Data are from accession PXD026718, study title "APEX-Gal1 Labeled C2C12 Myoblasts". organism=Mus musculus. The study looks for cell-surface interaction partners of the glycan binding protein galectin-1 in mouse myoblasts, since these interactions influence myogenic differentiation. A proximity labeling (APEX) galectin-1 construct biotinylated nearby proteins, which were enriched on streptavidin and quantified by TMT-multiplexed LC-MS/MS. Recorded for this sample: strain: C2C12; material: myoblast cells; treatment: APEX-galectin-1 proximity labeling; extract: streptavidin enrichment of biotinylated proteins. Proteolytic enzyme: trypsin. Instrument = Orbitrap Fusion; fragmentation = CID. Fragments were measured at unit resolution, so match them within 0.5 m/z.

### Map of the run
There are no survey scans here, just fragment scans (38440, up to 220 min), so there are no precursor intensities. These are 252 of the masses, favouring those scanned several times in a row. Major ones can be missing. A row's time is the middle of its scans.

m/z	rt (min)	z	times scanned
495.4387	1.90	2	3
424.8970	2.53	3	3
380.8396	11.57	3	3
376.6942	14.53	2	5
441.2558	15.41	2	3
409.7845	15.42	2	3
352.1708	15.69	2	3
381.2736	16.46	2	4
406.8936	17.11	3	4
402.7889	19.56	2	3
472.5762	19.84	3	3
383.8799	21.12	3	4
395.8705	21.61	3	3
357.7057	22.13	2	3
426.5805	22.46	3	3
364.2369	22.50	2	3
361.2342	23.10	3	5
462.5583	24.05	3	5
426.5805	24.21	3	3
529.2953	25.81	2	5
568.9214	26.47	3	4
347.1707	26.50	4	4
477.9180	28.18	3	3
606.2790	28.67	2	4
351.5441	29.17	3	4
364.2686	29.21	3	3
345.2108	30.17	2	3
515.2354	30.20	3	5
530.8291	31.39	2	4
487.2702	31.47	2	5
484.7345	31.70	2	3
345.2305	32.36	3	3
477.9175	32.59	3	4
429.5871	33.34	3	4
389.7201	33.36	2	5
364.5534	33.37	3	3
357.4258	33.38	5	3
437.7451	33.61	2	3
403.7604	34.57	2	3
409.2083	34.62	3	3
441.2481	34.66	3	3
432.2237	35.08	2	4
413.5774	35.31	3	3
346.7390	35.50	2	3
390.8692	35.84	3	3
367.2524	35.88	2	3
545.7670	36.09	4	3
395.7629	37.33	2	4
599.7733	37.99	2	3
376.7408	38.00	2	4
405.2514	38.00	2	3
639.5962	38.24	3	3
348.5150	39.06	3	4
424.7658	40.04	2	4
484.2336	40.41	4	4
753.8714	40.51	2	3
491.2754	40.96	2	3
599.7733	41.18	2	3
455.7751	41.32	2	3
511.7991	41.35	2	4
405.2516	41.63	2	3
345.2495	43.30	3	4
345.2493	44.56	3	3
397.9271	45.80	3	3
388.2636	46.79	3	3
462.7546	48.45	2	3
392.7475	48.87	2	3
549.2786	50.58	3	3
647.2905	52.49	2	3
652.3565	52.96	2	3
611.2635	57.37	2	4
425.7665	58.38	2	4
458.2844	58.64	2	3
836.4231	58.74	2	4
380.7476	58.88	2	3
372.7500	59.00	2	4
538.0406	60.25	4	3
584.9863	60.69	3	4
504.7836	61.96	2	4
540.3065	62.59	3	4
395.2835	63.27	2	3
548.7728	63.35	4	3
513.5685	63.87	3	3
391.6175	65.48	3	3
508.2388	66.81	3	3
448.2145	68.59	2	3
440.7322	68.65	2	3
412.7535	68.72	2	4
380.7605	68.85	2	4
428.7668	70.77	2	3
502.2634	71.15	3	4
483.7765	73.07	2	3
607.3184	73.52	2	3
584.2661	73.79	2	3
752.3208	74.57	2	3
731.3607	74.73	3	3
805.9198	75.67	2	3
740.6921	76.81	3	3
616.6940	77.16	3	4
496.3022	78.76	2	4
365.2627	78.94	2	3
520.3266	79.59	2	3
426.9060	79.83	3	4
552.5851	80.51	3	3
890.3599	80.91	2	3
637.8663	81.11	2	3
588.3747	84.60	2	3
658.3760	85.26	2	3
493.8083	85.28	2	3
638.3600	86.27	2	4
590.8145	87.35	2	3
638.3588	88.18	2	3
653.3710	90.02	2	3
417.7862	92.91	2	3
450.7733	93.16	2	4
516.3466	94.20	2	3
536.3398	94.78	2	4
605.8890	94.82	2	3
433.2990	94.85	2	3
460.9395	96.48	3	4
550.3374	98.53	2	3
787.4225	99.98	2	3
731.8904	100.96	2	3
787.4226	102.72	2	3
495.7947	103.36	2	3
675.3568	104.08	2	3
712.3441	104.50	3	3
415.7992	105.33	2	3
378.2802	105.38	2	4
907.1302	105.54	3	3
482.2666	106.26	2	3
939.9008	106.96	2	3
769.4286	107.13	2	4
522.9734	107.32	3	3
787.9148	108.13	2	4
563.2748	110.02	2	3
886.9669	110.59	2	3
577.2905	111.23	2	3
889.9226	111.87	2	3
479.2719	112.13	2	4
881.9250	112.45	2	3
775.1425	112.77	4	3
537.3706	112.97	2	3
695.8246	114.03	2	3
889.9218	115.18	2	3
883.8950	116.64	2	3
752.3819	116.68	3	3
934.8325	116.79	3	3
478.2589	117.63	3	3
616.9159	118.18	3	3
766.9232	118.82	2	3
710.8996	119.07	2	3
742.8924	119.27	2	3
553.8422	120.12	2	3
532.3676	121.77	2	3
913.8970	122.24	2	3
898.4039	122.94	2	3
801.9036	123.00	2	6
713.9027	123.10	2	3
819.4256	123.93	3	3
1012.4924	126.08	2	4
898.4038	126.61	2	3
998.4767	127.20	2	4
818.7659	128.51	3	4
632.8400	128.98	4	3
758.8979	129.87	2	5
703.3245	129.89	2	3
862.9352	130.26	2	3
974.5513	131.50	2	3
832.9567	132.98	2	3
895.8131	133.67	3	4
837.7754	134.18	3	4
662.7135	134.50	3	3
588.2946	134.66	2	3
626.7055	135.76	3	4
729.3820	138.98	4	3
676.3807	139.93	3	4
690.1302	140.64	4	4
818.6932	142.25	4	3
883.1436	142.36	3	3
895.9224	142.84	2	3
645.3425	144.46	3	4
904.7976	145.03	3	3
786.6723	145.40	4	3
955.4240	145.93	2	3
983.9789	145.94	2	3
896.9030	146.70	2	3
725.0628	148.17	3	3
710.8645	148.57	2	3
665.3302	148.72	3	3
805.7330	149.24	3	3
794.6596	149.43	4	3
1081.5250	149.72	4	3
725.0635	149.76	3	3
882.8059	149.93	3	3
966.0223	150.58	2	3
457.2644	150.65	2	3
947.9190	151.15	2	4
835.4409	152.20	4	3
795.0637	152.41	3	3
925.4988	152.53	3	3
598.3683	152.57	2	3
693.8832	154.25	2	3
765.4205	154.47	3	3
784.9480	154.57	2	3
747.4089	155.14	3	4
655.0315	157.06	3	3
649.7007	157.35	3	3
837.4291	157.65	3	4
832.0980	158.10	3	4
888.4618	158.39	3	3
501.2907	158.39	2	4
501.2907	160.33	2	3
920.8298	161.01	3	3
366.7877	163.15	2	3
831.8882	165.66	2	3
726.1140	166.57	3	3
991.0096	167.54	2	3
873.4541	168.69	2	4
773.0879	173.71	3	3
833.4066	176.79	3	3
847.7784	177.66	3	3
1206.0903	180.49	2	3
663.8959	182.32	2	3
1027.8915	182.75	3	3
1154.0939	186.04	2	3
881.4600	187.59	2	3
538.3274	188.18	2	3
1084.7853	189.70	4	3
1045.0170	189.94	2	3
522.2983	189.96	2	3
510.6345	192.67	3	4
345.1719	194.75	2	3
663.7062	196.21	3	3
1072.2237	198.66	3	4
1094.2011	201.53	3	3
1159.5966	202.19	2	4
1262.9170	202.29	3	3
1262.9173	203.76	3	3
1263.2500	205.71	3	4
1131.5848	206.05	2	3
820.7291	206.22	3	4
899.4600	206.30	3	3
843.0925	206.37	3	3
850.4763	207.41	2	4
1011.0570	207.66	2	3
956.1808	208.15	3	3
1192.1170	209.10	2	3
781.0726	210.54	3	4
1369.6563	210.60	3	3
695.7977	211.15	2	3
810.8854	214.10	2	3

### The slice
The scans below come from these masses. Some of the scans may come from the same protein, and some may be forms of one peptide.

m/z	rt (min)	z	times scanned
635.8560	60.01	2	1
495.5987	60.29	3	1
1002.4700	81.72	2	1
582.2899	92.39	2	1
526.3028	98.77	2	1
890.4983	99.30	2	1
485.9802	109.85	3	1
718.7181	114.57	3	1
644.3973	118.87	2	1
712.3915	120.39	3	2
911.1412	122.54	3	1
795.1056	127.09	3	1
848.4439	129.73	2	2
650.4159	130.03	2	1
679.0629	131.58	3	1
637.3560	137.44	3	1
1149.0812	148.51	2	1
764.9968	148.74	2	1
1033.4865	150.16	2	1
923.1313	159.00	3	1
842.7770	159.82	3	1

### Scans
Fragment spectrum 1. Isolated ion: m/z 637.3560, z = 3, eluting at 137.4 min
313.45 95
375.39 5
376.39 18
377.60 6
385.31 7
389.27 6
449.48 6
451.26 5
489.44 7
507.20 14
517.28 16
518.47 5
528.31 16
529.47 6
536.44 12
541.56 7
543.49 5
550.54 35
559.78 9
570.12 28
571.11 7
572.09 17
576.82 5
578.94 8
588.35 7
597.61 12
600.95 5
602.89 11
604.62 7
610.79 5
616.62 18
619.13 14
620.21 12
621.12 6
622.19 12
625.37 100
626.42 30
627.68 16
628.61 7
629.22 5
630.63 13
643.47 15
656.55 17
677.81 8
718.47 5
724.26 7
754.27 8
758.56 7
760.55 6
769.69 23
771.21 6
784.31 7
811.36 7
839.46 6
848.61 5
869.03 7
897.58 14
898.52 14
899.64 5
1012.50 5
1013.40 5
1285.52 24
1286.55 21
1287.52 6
Marked peaks: 313.45 = y5^2; 507.20 = y9^2 or b7^2; 528.31 = y4; 529.47 = y4 M+1; 543.49 = b3; 550.54 = b8^2; 570.12 = b9-H2O^2; 578.94 = b9^2; 625.37 = y5; 626.42 = y5 M+1; 627.68 = y11^2; 643.47 = b10^2; 656.55 = b4; 754.27 = y6; 769.69 = b5; 811.36 = y7; 897.58 = b6; 898.52 = y8; 899.64 = y8 M+1; 1012.50 = b7; 1013.40 = y9; 1285.52 = b10; 1286.55 = b10 M+1
Sequence: [+229.1629]-LSLLLQDSGEPPQQR [firm, 99%]

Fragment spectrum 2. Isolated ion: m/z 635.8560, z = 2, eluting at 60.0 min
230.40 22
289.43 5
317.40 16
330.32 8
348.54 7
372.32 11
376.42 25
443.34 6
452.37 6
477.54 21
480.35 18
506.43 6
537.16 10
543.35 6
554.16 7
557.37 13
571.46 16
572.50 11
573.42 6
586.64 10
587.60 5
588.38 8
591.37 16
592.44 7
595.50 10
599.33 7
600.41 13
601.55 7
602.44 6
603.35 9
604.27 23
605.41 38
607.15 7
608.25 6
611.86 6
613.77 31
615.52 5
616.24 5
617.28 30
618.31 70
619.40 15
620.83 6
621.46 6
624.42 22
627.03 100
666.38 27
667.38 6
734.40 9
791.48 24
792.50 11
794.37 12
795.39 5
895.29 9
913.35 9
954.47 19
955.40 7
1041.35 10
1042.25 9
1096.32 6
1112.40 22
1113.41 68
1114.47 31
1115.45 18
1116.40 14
Marked peaks: 289.43 = a1; 317.40 = b1; 376.42 = y1; 452.37 = a2; 477.54 = y2; 480.35 = b2; 537.16 = b3; 588.38 = y3-NH3; 605.41 = y3; 627.03 = parent-H2O^2; 666.38 = b4; 667.38 = b4 M+1; 734.40 = y4; 791.48 = y5; 792.50 = y5 M+1; 794.37 = b5; 795.39 = b5 M+1; 954.47 = y6; 955.40 = y6 M+1
Sequence: [+229.1629]-SYGEQTK[+229.1629] [firm, 99%]

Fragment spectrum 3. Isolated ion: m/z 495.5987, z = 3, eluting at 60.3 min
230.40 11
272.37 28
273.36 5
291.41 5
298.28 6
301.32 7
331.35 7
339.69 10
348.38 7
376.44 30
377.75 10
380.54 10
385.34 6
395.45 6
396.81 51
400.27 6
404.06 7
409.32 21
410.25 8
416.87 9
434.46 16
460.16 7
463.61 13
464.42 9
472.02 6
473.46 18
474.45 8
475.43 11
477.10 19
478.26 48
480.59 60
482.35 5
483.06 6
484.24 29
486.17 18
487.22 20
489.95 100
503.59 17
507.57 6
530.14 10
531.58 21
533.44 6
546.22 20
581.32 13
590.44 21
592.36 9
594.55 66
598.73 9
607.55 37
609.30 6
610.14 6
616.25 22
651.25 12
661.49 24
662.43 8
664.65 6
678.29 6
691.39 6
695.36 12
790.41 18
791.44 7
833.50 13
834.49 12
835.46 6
Marked peaks: 272.37 = y2; 291.41 = y5^2; 348.38 = y6^2; 409.32 = y3; 410.25 = y3 M+1; 477.10 = y9^2; 480.59 = y4; 489.95 = parent-H2O^3; 503.59 = b8^2; 533.44 = b3; 581.32 = y5; 590.44 = b4; 607.55 = b10^2; 661.49 = b5; 662.43 = b5 M+1; 695.36 = y6; 790.41 = b6; 791.44 = b6 M+1
Sequence: [+229.1629]-FVGGAENTAHPR [firm, 99%]

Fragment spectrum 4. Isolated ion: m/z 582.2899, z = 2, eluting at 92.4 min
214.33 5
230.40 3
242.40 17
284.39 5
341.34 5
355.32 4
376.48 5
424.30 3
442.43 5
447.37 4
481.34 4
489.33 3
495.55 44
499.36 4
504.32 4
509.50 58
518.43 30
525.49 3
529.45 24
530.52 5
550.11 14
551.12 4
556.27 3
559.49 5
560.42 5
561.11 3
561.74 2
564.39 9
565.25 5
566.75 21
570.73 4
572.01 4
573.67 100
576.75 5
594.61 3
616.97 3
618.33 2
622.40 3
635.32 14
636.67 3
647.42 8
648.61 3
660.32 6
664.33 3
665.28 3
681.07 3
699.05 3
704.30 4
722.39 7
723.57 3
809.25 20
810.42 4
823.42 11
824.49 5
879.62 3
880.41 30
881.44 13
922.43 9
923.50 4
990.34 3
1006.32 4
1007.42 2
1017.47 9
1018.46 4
Marked peaks: 509.50 = b7^2; 529.45 = b3; 530.52 = b3 M+1; 573.67 = parent-H2O^2; 635.32 = y5; 660.32 = b4; 823.42 = b5; 824.49 = b5 M+1; 880.41 = b6; 881.44 = b6 M+1; 1017.47 = b7; 1018.46 = b7 M+1
Sequence: [+229.1629]-LADMYGHQ [good, 90%]

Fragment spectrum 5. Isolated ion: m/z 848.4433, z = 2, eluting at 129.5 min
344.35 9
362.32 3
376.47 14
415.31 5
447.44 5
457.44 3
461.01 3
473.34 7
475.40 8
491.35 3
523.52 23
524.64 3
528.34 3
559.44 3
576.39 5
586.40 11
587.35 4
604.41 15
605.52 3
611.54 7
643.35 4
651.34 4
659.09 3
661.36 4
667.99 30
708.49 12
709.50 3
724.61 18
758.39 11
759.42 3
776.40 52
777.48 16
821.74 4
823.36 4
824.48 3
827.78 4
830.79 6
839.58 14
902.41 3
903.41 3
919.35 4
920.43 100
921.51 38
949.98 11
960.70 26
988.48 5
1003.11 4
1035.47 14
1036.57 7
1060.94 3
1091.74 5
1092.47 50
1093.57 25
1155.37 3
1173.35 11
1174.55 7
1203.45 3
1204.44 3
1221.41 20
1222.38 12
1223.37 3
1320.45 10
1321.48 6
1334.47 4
Marked peaks: 344.35 = b3-H2O; 362.32 = b3; 376.47 = y1; 457.44 = b4-H2O; 475.40 = b4; 523.52 = y2; 524.64 = y2 M+1; 576.39 = a5; 586.40 = b5-H2O; 587.35 = b5-H2O M+1; 604.41 = b5; 605.52 = b5 M+1; 643.35 = b6-H2O; 651.34 = y3; 661.36 = b6; 667.99 = y10^2; 708.49 = y4; 709.50 = y4 M+1; 724.61 = y11^2; 758.39 = b7-H2O; 759.42 = b7-H2O M+1; 776.40 = b7; 777.48 = b7 M+1; 823.36 = y5; 839.58 = parent-H2O^2; 902.41 = y6-H2O; 903.41 = y6-NH3; 920.43 = y6; 921.51 = y6 M+1; 988.48 = b9; 1035.47 = y7; 1036.57 = y7 M+1; 1092.47 = y8; 1093.57 = y8 M+1; 1155.37 = b11-H2O; 1173.35 = b11; 1174.55 = b11 M+1; 1203.45 = y9-H2O; 1204.44 = y9-H2O M+1; 1221.41 = y9; 1222.38 = y9 M+1; 1320.45 = b12; 1321.48 = b12 M+1
Sequence: FTILEGDPDGQFK[+229.1629] [firm, 99%]

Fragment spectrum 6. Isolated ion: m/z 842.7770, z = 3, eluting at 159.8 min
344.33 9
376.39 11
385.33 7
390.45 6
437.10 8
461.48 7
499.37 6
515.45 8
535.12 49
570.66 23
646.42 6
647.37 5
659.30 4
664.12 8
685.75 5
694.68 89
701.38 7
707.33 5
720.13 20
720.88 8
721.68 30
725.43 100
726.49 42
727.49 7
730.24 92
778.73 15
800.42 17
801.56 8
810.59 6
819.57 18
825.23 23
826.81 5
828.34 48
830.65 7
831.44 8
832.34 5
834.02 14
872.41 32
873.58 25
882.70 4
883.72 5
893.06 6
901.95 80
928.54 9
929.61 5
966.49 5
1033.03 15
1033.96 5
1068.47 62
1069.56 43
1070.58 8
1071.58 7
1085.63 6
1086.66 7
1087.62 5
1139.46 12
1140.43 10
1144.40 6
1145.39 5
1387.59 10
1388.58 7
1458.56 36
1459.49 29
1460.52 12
Marked peaks: 385.33 = y3; 437.10 = y7^2; 499.37 = y4; 515.45 = b3; 535.12 = y9^2; 570.66 = y10^2; 694.68 = b10^2; 701.38 = b4; 707.33 = y6-H2O; 720.88 = b11-H2O^2; 725.43 = y6; 726.49 = y6 M+1; 730.24 = b11^2; 778.73 = b12^2; 800.42 = b5; 801.56 = b5 M+1; 828.34 = b13^2; 872.41 = y7; 901.95 = b14^2; 928.54 = b6; 929.61 = b6 M+1; 1068.47 = y9; 1069.56 = y9 M+1; 1139.46 = y10; 1140.43 = y10 M+1; 1144.40 = b8; 1145.39 = b8 M+1; 1387.59 = b10; 1388.58 = b10 M+1; 1458.56 = b11; 1459.49 = b11 M+1
Sequence: [+229.1629]-VSVWVQDTNEAPVFPENPLR [firm, 99%]

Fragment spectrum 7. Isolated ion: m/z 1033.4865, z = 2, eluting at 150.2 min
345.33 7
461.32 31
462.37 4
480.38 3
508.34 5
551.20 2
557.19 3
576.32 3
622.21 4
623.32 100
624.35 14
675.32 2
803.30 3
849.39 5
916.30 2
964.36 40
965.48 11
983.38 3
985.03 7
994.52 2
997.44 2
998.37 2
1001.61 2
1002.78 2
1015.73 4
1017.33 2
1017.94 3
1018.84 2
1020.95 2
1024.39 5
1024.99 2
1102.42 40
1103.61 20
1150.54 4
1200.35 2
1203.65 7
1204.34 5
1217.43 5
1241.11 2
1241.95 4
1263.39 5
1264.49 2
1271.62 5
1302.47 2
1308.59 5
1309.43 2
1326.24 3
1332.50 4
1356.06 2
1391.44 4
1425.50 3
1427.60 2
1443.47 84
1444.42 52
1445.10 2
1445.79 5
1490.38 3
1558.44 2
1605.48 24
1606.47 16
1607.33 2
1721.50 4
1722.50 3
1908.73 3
Marked peaks: 345.33 = b1; 461.32 = y5; 462.37 = y5 M+1; 480.38 = a2; 508.34 = b2; 576.32 = y6; 623.32 = b3; 624.35 = b3 M+1; 675.32 = y7; 803.30 = y8; 849.39 = b5; 964.36 = b6; 965.48 = b6 M+1; 1102.42 = y10; 1103.61 = y10 M+1; 1150.54 = b7; 1217.43 = y11; 1263.39 = b8; 1264.49 = b8 M+1; 1391.44 = b9; 1443.47 = y13; 1444.42 = y13 M+1; 1605.48 = b11; 1606.47 = b11 M+1
Sequence: [+229.1629]-DYDPEDWLQVDGATGR [firm, 99%]

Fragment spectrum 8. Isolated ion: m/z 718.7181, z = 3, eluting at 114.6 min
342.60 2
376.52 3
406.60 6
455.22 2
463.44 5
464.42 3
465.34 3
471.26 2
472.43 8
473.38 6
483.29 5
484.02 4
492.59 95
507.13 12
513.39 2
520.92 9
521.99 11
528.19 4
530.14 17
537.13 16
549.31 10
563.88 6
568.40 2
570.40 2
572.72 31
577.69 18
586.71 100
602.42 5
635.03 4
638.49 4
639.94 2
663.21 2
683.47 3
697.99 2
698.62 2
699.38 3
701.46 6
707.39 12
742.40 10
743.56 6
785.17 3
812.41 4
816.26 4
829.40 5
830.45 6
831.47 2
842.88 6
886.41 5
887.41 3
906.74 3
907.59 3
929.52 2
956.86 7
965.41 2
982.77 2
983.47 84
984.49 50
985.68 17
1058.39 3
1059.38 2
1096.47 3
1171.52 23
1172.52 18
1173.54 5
Marked peaks: 471.26 = b4; 472.43 = b6^2; 492.59 = y9^2; 520.92 = b7-H2O^2; 530.14 = b7^2; 577.69 = b8-H2O^2 or b8-NH3^2; 586.71 = b8^2; 635.03 = b9^2; 742.40 = y6; 743.56 = y6 M+1; 785.17 = y12^2; 829.40 = y7; 886.41 = y8; 983.47 = y9; 984.49 = y9 M+1; 1096.47 = y10; 1171.52 = b8; 1172.52 = b8 M+1
Sequence: LEVEDK[+229.1629]DLPGSPNWVAR [firm, 99%]

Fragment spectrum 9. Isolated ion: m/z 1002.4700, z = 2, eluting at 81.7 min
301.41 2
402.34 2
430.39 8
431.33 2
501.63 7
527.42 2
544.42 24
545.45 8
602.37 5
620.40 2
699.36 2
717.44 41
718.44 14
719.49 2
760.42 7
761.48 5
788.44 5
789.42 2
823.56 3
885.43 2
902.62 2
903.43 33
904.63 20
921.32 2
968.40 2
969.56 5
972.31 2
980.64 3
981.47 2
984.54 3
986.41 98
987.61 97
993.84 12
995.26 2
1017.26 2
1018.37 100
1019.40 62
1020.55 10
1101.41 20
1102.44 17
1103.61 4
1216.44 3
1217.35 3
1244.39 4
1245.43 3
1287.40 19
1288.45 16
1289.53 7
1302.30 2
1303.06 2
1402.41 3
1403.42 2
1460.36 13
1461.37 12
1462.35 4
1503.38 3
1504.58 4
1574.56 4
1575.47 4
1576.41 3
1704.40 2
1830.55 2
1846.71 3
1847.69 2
Marked peaks: 402.34 = a2; 430.39 = y4 or b2; 527.42 = y5-NH3; 544.42 = y5; 545.45 = y5 M+1; 602.37 = b4; 699.36 = b5-H2O; 717.44 = b5; 718.44 = b5 M+1; 788.44 = b6; 789.42 = b6 M+1; 885.43 = b7-H2O; 903.43 = b7; 904.63 = b7 M+1; 968.40 = y9-H2O; 969.56 = y9-NH3; 986.41 = y9; 993.84 = parent-H2O^2; 1018.37 = b8; 1019.40 = b8 M+1; 1101.41 = y10; 1102.44 = y10 M+1; 1244.39 = b10; 1245.43 = b10 M+1; 1287.40 = y12; 1288.45 = y12 M+1; 1460.36 = b12; 1461.37 = b12 M+1
Sequence: [+229.1629]-AEATDADDPETDNAALR [firm, 99%]

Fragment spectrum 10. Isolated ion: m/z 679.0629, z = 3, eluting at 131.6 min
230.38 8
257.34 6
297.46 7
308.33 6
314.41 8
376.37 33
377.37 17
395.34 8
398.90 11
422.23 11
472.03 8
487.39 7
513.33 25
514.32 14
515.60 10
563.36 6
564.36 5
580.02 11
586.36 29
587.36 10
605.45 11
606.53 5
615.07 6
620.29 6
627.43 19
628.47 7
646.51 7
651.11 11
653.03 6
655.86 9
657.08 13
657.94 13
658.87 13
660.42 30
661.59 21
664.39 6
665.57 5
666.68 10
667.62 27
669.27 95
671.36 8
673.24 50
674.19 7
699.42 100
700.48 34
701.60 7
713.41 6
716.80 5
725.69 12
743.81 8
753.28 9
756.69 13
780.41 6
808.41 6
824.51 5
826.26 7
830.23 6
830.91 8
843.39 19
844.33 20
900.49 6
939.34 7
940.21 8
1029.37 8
Marked peaks: 257.34 = y2^2; 376.37 = y1; 398.90 = b5^2; 422.23 = y5^2; 472.03 = y6^2; 487.39 = b2; 513.33 = y2; 515.60 = y7^2; 586.36 = b3; 587.36 = b3 M+1; 620.29 = y9^2; 627.43 = y3; 628.47 = y3 M+1; 669.27 = y10^2; 673.24 = parent-H2O^3; 699.42 = b4; 700.48 = b4 M+1; 725.69 = y11^2; 830.91 = b13^2; 843.39 = y5
Sequence: [+229.1629]-AWVIPPISVSENHK[+229.1629] [firm, 99%]

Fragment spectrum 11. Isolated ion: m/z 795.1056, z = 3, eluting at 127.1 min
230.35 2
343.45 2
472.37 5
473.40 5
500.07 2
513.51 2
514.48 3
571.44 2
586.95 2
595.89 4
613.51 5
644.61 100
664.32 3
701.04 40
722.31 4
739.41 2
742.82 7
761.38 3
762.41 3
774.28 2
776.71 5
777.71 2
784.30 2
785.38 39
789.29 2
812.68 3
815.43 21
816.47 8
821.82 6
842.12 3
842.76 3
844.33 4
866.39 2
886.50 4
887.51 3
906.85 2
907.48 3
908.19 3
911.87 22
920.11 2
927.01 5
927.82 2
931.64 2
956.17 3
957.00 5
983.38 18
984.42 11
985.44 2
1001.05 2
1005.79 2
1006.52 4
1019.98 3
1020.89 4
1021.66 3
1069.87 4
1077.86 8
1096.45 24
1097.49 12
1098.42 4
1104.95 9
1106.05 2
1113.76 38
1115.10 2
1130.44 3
Relative to scan 8, the neutral mass is about 229.16 Da heavier. Shared peaks include scan 8's y8, y9 and y12^2. Shifted by that mass, divided by the ion's charge: that scan's b7^2 to 644.61, b8^2 to 701.04.
Marked peaks: 343.45 = b1; 472.37 = b2; 571.44 = b3; 644.61 = b7^2; 701.04 = b8^2; 785.38 = y12^2; 815.43 = b5; 816.47 = b5 M+1; 842.76 = y13^2; 886.50 = y8; 887.51 = y8 M+1; 927.01 = b13^2; 983.38 = y9; 984.42 = y9 M+1; 1096.45 = y10 or b16-H2O^2; 1104.95 = b16^2
Sequence: [+229.1629]-LEVEDK[+229.1629]DLPGSPNWVAR [firm, 99%]

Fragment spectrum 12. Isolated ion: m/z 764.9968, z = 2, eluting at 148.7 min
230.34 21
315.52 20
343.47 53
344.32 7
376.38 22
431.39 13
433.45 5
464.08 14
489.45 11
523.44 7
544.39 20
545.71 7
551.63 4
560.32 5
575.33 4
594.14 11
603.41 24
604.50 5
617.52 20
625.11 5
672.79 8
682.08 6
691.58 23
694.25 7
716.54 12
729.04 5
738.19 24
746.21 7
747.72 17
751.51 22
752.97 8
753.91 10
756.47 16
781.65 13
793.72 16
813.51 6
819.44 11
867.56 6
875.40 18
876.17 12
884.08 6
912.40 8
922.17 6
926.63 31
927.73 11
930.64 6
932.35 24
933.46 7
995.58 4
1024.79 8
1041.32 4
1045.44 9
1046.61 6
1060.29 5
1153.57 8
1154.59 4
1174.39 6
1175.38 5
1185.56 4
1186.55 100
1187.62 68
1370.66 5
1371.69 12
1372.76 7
Marked peaks: 343.47 = b1; 376.38 = y1; 464.08 = y6^2; 489.45 = y2; 575.33 = a3; 594.14 = y8^2; 603.41 = b3; 604.50 = b3 M+1; 617.52 = y3; 716.54 = y4; 813.51 = b5; 926.63 = y6; 927.73 = y6 M+1; 1153.57 = b8; 1154.59 = b8 M+1; 1186.55 = y8; 1187.62 = y8 M+1
Sequence: [+229.1629]-LPYPLVQIK[+229.1629] [firm, 99%]

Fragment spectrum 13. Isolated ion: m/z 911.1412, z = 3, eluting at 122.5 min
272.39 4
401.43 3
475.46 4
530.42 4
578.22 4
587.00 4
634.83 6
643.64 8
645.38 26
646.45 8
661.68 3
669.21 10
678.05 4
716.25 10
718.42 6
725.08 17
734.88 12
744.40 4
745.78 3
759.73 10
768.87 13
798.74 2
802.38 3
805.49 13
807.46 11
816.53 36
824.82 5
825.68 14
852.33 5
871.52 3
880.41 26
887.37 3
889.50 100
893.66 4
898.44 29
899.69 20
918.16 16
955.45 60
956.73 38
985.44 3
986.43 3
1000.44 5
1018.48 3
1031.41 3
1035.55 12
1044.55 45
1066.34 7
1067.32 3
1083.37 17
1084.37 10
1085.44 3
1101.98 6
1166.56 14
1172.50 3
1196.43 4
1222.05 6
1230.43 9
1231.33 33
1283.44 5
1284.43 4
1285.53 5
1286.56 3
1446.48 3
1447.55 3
Marked peaks: 530.42 = y4; 587.00 = b9^2; 643.64 = b10^2; 645.38 = y5; 646.45 = y5 M+1; 716.25 = b11-H2O^2 or b11-NH3^2; 725.08 = b11^2; 744.40 = y6; 768.87 = b12^2; 816.53 = b5; 898.44 = y8; 955.45 = y9; 986.43 = b7; 1035.55 = b18-NH3^2 or b18-H2O^2; 1044.55 = b18^2; 1083.37 = y10; 1084.37 = y10 M+1; 1166.56 = b20^2; 1172.50 = b9; 1196.43 = y11; 1230.43 = b21^2; 1283.44 = y12; 1284.43 = y12 M+1
Sequence: SDK[+229.1629]QQLGSVIYSIQGPGVDEEPR [firm, 99%]

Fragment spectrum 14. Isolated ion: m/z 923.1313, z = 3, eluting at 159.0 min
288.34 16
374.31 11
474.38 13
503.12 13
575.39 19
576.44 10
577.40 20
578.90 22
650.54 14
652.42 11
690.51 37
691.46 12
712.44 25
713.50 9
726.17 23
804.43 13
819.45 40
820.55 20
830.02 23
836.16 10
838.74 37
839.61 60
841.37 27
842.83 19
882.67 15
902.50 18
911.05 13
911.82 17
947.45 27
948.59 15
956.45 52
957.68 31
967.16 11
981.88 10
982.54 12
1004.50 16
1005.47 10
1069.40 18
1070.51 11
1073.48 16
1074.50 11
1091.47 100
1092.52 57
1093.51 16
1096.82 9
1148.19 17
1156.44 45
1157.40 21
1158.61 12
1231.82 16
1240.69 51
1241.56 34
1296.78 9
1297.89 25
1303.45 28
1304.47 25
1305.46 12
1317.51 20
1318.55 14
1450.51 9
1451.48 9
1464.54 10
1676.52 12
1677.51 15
Marked peaks: 288.34 = y2 or y5^2; 474.38 = y4; 575.39 = y5; 576.44 = y5 M+1; 577.40 = b3; 578.90 = y10^2; 652.42 = y11^2; 690.51 = b4; 691.46 = b4 M+1; 712.44 = y6; 713.50 = y6 M+1; 726.17 = y12^2; 819.45 = b5; 820.55 = b5 M+1; 830.02 = y14-H2O^2; 838.74 = y14^2; 841.37 = y7; 882.67 = y15^2; 911.05 = y16^2; 947.45 = b6; 948.59 = b6 M+1; 956.45 = y8; 1004.50 = b7; 1005.47 = b7 M+1; 1069.40 = y9; 1070.51 = y9 M+1; 1073.48 = b8-H2O; 1074.50 = b8-H2O M+1; 1091.47 = b8; 1092.52 = b8 M+1; 1096.82 = b17^2; 1156.44 = y10; 1157.40 = y10 M+1; 1240.69 = b20^2; 1303.45 = y11; 1304.47 = y11 M+1; 1317.51 = b10; 1318.55 = b10 M+1; 1450.51 = y12; 1451.48 = y12 M+1; 1464.54 = b11
Sequence: [+229.1629]-FSILEQGSPEFFSIDEHTGEIR [firm, 99%]

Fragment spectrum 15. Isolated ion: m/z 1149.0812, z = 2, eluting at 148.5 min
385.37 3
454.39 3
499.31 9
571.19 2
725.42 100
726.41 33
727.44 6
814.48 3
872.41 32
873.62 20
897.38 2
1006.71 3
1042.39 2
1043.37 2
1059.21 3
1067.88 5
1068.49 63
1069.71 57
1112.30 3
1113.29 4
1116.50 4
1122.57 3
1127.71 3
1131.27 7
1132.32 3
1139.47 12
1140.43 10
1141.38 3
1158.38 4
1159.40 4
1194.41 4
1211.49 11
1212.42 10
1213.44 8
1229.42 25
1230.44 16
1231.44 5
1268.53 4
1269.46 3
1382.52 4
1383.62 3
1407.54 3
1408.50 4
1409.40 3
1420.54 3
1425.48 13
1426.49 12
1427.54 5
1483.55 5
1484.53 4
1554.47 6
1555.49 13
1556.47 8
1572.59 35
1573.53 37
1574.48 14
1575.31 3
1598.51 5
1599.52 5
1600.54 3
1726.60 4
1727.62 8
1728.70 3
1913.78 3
Against scan 6, this peptide measures about 229.16 Da lighter. The peaks in common include scan 6's y3, y4, y6, y7, y9 and y10. Shifted by that mass: scan 6's b5 to 571.19, b10 to 1158.38, b11 to 1229.42.
Marked peaks: 385.37 = y3; 499.31 = y4; 571.19 = b5; 725.42 = y6; 726.41 = y6 M+1; 814.48 = b7; 872.41 = y7; 897.38 = b8-H2O; 1068.49 = y9; 1122.57 = y10-NH3; 1139.47 = y10; 1158.38 = b10; 1211.49 = b11-H2O; 1229.42 = b11; 1230.44 = b11 M+1; 1268.53 = y11; 1269.46 = y11 M+1; 1382.52 = y12; 1383.62 = y12 M+1; 1407.54 = b13-H2O; 1408.50 = b13-NH3; 1409.40 = b13-NH3 M+1; 1425.48 = b13; 1426.49 = b13 M+1; 1483.55 = y13; 1484.53 = y13 M+1; 1555.49 = b14-NH3; 1556.47 = b14-NH3 M+1; 1572.59 = b14; 1573.53 = b14 M+1; 1598.51 = y14; 1599.52 = y14 M+1; 1726.60 = y15
Sequence: VSVWVQDTNEAPVFPENPLR [firm, 99%]

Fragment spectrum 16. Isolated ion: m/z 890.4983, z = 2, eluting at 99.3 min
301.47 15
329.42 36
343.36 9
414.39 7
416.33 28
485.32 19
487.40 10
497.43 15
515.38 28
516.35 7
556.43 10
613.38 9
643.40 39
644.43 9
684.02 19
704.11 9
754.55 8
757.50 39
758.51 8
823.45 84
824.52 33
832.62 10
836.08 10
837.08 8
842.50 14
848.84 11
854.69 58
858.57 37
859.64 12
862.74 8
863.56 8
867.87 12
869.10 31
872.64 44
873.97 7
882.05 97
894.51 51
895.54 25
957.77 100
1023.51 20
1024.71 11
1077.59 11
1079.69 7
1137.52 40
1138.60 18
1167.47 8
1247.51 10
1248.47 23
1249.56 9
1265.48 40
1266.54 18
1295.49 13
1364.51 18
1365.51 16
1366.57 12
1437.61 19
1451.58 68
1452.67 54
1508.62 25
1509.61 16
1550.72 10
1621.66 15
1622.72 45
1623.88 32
Marked peaks: 329.42 = b1; 343.36 = y3; 414.39 = y4; 416.33 = b2; 485.32 = y5; 487.40 = a3; 497.43 = b3-H2O; 515.38 = b3; 516.35 = b3 M+1; 613.38 = y6; 643.40 = b4; 644.43 = b4 M+1; 757.50 = b5; 758.51 = b5 M+1; 823.45 = y8; 824.52 = y8 M+1; 858.57 = a6; 894.51 = y9; 895.54 = y9 M+1; 957.77 = b7; 1023.51 = y10; 1137.52 = y11; 1138.60 = y11 M+1; 1167.47 = b9; 1265.48 = y12; 1266.54 = y12 M+1; 1295.49 = b10; 1364.51 = y13; 1365.51 = y13 M+1; 1437.61 = b12; 1451.58 = y14; 1452.67 = y14 M+1; 1508.62 = b13; 1509.61 = b13 M+1
Sequence: [+229.1629]-VSVQNEAPLQAAAPR [firm, 99%]

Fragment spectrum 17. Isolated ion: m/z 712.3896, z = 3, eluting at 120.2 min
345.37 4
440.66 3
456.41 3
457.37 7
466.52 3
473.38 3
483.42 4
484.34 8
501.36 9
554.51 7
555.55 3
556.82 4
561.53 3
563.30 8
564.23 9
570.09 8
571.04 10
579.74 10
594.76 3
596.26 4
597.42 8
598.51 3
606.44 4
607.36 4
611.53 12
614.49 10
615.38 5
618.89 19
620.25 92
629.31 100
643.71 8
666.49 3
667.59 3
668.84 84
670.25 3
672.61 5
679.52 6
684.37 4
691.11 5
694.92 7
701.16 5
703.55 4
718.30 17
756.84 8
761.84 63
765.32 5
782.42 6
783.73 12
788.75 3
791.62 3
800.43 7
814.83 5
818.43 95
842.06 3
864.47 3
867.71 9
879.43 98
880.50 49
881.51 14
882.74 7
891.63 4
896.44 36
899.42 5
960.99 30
Marked peaks: 501.36 = b5; 597.42 = b6-NH3; 598.51 = b6-NH3 M+1; 614.49 = b6; 615.38 = b6 M+1; 618.89 = y8^2; 629.31 = b10^2; 668.84 = y9^2; 718.30 = y10^2; 761.84 = y11^2; 800.43 = b8; 818.43 = y12^2; 867.71 = y13^2; 879.43 = y7; 880.50 = y7 M+1; 896.44 = y14^2; 899.42 = b9; 960.99 = y15^2
Sequence: TNEGVLSVVK[+229.1629]PLDYESR [firm, 99%]

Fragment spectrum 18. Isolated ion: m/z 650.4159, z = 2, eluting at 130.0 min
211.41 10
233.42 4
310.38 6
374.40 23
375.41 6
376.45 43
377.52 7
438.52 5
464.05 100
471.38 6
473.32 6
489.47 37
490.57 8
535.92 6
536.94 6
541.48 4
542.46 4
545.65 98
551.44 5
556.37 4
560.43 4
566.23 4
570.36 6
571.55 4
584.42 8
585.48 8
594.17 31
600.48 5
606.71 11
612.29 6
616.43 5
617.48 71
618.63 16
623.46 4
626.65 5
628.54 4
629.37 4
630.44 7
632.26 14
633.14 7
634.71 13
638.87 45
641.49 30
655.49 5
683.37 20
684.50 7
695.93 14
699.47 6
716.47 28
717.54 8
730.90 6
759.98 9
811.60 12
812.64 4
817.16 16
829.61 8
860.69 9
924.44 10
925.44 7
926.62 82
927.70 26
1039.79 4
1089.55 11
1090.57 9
Against scan 12, the neutral mass is about 229.16 Da lighter. Recurring here: scan 12's y1, y2, y3, y4, y6, y6^2 and y8^2. Shifted by that mass: scan 12's b3 to 374.40, b5 to 584.42, b8 to 924.44.
Marked peaks: 211.41 = b2; 374.40 = b3; 375.41 = b3 M+1; 376.45 = y1; 377.52 = y1 M+1; 464.05 = y6^2; 489.47 = y2; 490.57 = y2 M+1; 545.65 = y7^2; 556.37 = a5; 584.42 = b5; 594.17 = y8^2; 600.48 = y3-NH3; 617.48 = y3; 618.63 = y3 M+1; 641.49 = parent-H2O^2; 655.49 = a6; 683.37 = b6; 684.50 = b6 M+1; 699.47 = y4-NH3; 716.47 = y4; 717.54 = y4 M+1; 811.60 = b7; 829.61 = y5; 924.44 = b8; 925.44 = b8 M+1; 926.62 = y6; 927.70 = y6 M+1; 1089.55 = y7; 1090.57 = y7 M+1
Sequence: LPYPLVQIK[+229.1629] [firm, 99%]

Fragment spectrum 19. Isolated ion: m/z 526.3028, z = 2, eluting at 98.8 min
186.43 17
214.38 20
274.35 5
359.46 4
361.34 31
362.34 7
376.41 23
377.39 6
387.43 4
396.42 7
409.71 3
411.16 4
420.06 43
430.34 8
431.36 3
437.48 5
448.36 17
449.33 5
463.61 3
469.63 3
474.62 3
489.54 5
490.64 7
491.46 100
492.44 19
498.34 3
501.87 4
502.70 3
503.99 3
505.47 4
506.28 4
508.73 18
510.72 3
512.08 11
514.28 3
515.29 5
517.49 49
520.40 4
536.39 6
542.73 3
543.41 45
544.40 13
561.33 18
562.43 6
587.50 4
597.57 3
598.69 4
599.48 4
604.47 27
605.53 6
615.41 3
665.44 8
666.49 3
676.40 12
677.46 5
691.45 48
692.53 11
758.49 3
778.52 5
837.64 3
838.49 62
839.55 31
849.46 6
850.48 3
Marked peaks: 186.43 = a2; 214.38 = b2; 361.34 = b3; 362.34 = b3 M+1; 376.41 = y1; 377.39 = y1 M+1; 420.06 = y5^2; 430.34 = b4-H2O; 448.36 = b4; 449.33 = b4 M+1; 491.46 = y2; 492.44 = y2 M+1; 517.49 = parent-H2O^2; 543.41 = b5-H2O; 561.33 = b5; 562.43 = b5 M+1; 587.50 = y3-NH3; 604.47 = y3; 605.53 = y3 M+1; 676.40 = b6; 677.46 = b6 M+1; 691.45 = y4; 692.53 = y4 M+1; 838.49 = y5; 839.55 = y5 M+1
Sequence: NVFSIDK[+229.1629] [firm, 99%]

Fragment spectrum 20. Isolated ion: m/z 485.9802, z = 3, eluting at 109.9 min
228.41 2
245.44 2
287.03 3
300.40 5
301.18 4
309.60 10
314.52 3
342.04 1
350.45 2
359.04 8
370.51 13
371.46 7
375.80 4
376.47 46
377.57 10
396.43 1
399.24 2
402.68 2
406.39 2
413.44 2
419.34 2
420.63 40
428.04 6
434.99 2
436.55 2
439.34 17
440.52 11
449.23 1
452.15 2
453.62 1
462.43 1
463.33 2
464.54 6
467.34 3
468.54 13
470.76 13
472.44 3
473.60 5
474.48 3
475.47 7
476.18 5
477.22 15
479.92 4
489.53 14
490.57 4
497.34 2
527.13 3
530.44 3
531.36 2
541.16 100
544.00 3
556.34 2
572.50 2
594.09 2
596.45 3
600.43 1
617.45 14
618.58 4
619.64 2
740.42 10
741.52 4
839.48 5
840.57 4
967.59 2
Against scan 12, this peptide measures about 73.06 Da lighter. Recurring here: that scan's y1, y2 and y3. Moved by the same mass: scan 12's b3 to 530.44 (b4 here), b5 to 740.42 (b6 here).
Marked peaks: 309.60 = y3^2; 359.04 = y4^2; 370.51 = b6^2; 376.47 = y1; 377.57 = y1 M+1; 420.63 = b7^2; 489.53 = y2; 490.57 = y2 M+1; 530.44 = b4; 541.16 = b9^2; 617.45 = y3; 618.58 = y3 M+1; 740.42 = b6; 741.52 = b6 M+1; 839.48 = b7; 840.57 = b7 M+1; 967.59 = b8
Sequence: RLPYPLVQIK[+229.1629] [firm, 99%]

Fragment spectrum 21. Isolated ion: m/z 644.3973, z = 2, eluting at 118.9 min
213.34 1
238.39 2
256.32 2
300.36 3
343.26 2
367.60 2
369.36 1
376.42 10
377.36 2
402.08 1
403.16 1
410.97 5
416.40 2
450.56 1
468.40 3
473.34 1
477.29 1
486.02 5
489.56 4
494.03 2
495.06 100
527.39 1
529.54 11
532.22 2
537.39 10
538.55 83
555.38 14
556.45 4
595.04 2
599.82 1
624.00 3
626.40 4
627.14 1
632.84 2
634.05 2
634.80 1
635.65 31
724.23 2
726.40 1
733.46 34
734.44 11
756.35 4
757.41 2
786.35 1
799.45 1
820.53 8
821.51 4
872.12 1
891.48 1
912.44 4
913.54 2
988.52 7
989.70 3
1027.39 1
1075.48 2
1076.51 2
Marked peaks: 300.36 = b3; 376.42 = y1; 377.36 = y1 M+1; 410.97 = y5^2; 468.40 = b5; 486.02 = y7-H2O^2; 489.56 = y2; 495.06 = y7^2; 529.54 = y8-H2O^2; 537.39 = b6-H2O; 538.55 = y8^2; 555.38 = b6; 556.45 = b6 M+1; 635.65 = parent-H2O^2; 733.46 = y4; 734.44 = y4 M+1; 820.53 = y5; 821.51 = y5 M+1; 912.44 = b9; 913.54 = b9 M+1; 988.52 = y7; 989.70 = y7 M+1; 1075.48 = y8
Sequence: VLSPASPFLK[+229.1629] [firm, 99%]

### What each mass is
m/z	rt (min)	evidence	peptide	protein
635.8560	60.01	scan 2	[+229.1629]-SYGEQTK[+229.1629]	Igfbp5
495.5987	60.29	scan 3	[+229.1629]-FVGGAENTAHPR	Igfbp5
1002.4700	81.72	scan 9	[+229.1629]-AEATDADDPETDNAALR	Cdh15
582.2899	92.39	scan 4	[+229.1629]-LADMYGHQ	Cdh15
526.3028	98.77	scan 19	NVFSIDK[+229.1629]	Cdh15
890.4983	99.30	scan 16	[+229.1629]-VSVQNEAPLQAAAPR	Cdh15
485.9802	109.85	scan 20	RLPYPLVQIK[+229.1629]	Cdh15
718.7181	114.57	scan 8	LEVEDK[+229.1629]DLPGSPNWVAR	Cdh15
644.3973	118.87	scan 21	VLSPASPFLK[+229.1629]	Cdh15
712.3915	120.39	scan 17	TNEGVLSVVK[+229.1629]PLDYESR	Cdh15
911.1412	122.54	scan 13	SDK[+229.1629]QQLGSVIYSIQGPGVDEEPR	Cdh15
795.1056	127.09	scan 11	[+229.1629]-LEVEDK[+229.1629]DLPGSPNWVAR	Cdh15
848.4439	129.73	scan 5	FTILEGDPDGQFK[+229.1629]	Cdh15
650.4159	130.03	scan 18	LPYPLVQIK[+229.1629]	Cdh15
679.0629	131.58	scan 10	[+229.1629]-AWVIPPISVSENHK[+229.1629]	Cdh15
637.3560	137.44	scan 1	[+229.1629]-LSLLLQDSGEPPQQR	Cdh15
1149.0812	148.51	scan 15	VSVWVQDTNEAPVFPENPLR	Cdh15
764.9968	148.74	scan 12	[+229.1629]-LPYPLVQIK[+229.1629]	Cdh15
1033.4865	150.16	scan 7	[+229.1629]-DYDPEDWLQVDGATGR	Cdh15
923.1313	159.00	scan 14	[+229.1629]-FSILEQGSPEFFSIDEHTGEIR	Cdh15
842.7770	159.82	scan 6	[+229.1629]-VSVWVQDTNEAPVFPENPLR	Cdh15

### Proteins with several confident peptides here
- Scans 1, 4, 5, 6, 7, 8, 9, 10, 11, 12, 13, 14, 15, 16, 17, 18, 19, 20 and 21: 16 peptides of Cadherin-15 (Cdh15, P33146). These scans cover residues 45-98, 173-211, 280-309, 316-332, 339-353, 361-380, 414-429, 435-444, 556-570 and 777-784 of its 784 residues.
- Scans 2 and 3: 2 peptides of Insulin-like growth factor-binding protein 5 (Igfbp5, Q07079). These scans cover residues 104-110 and 164-175 of its 271 residues.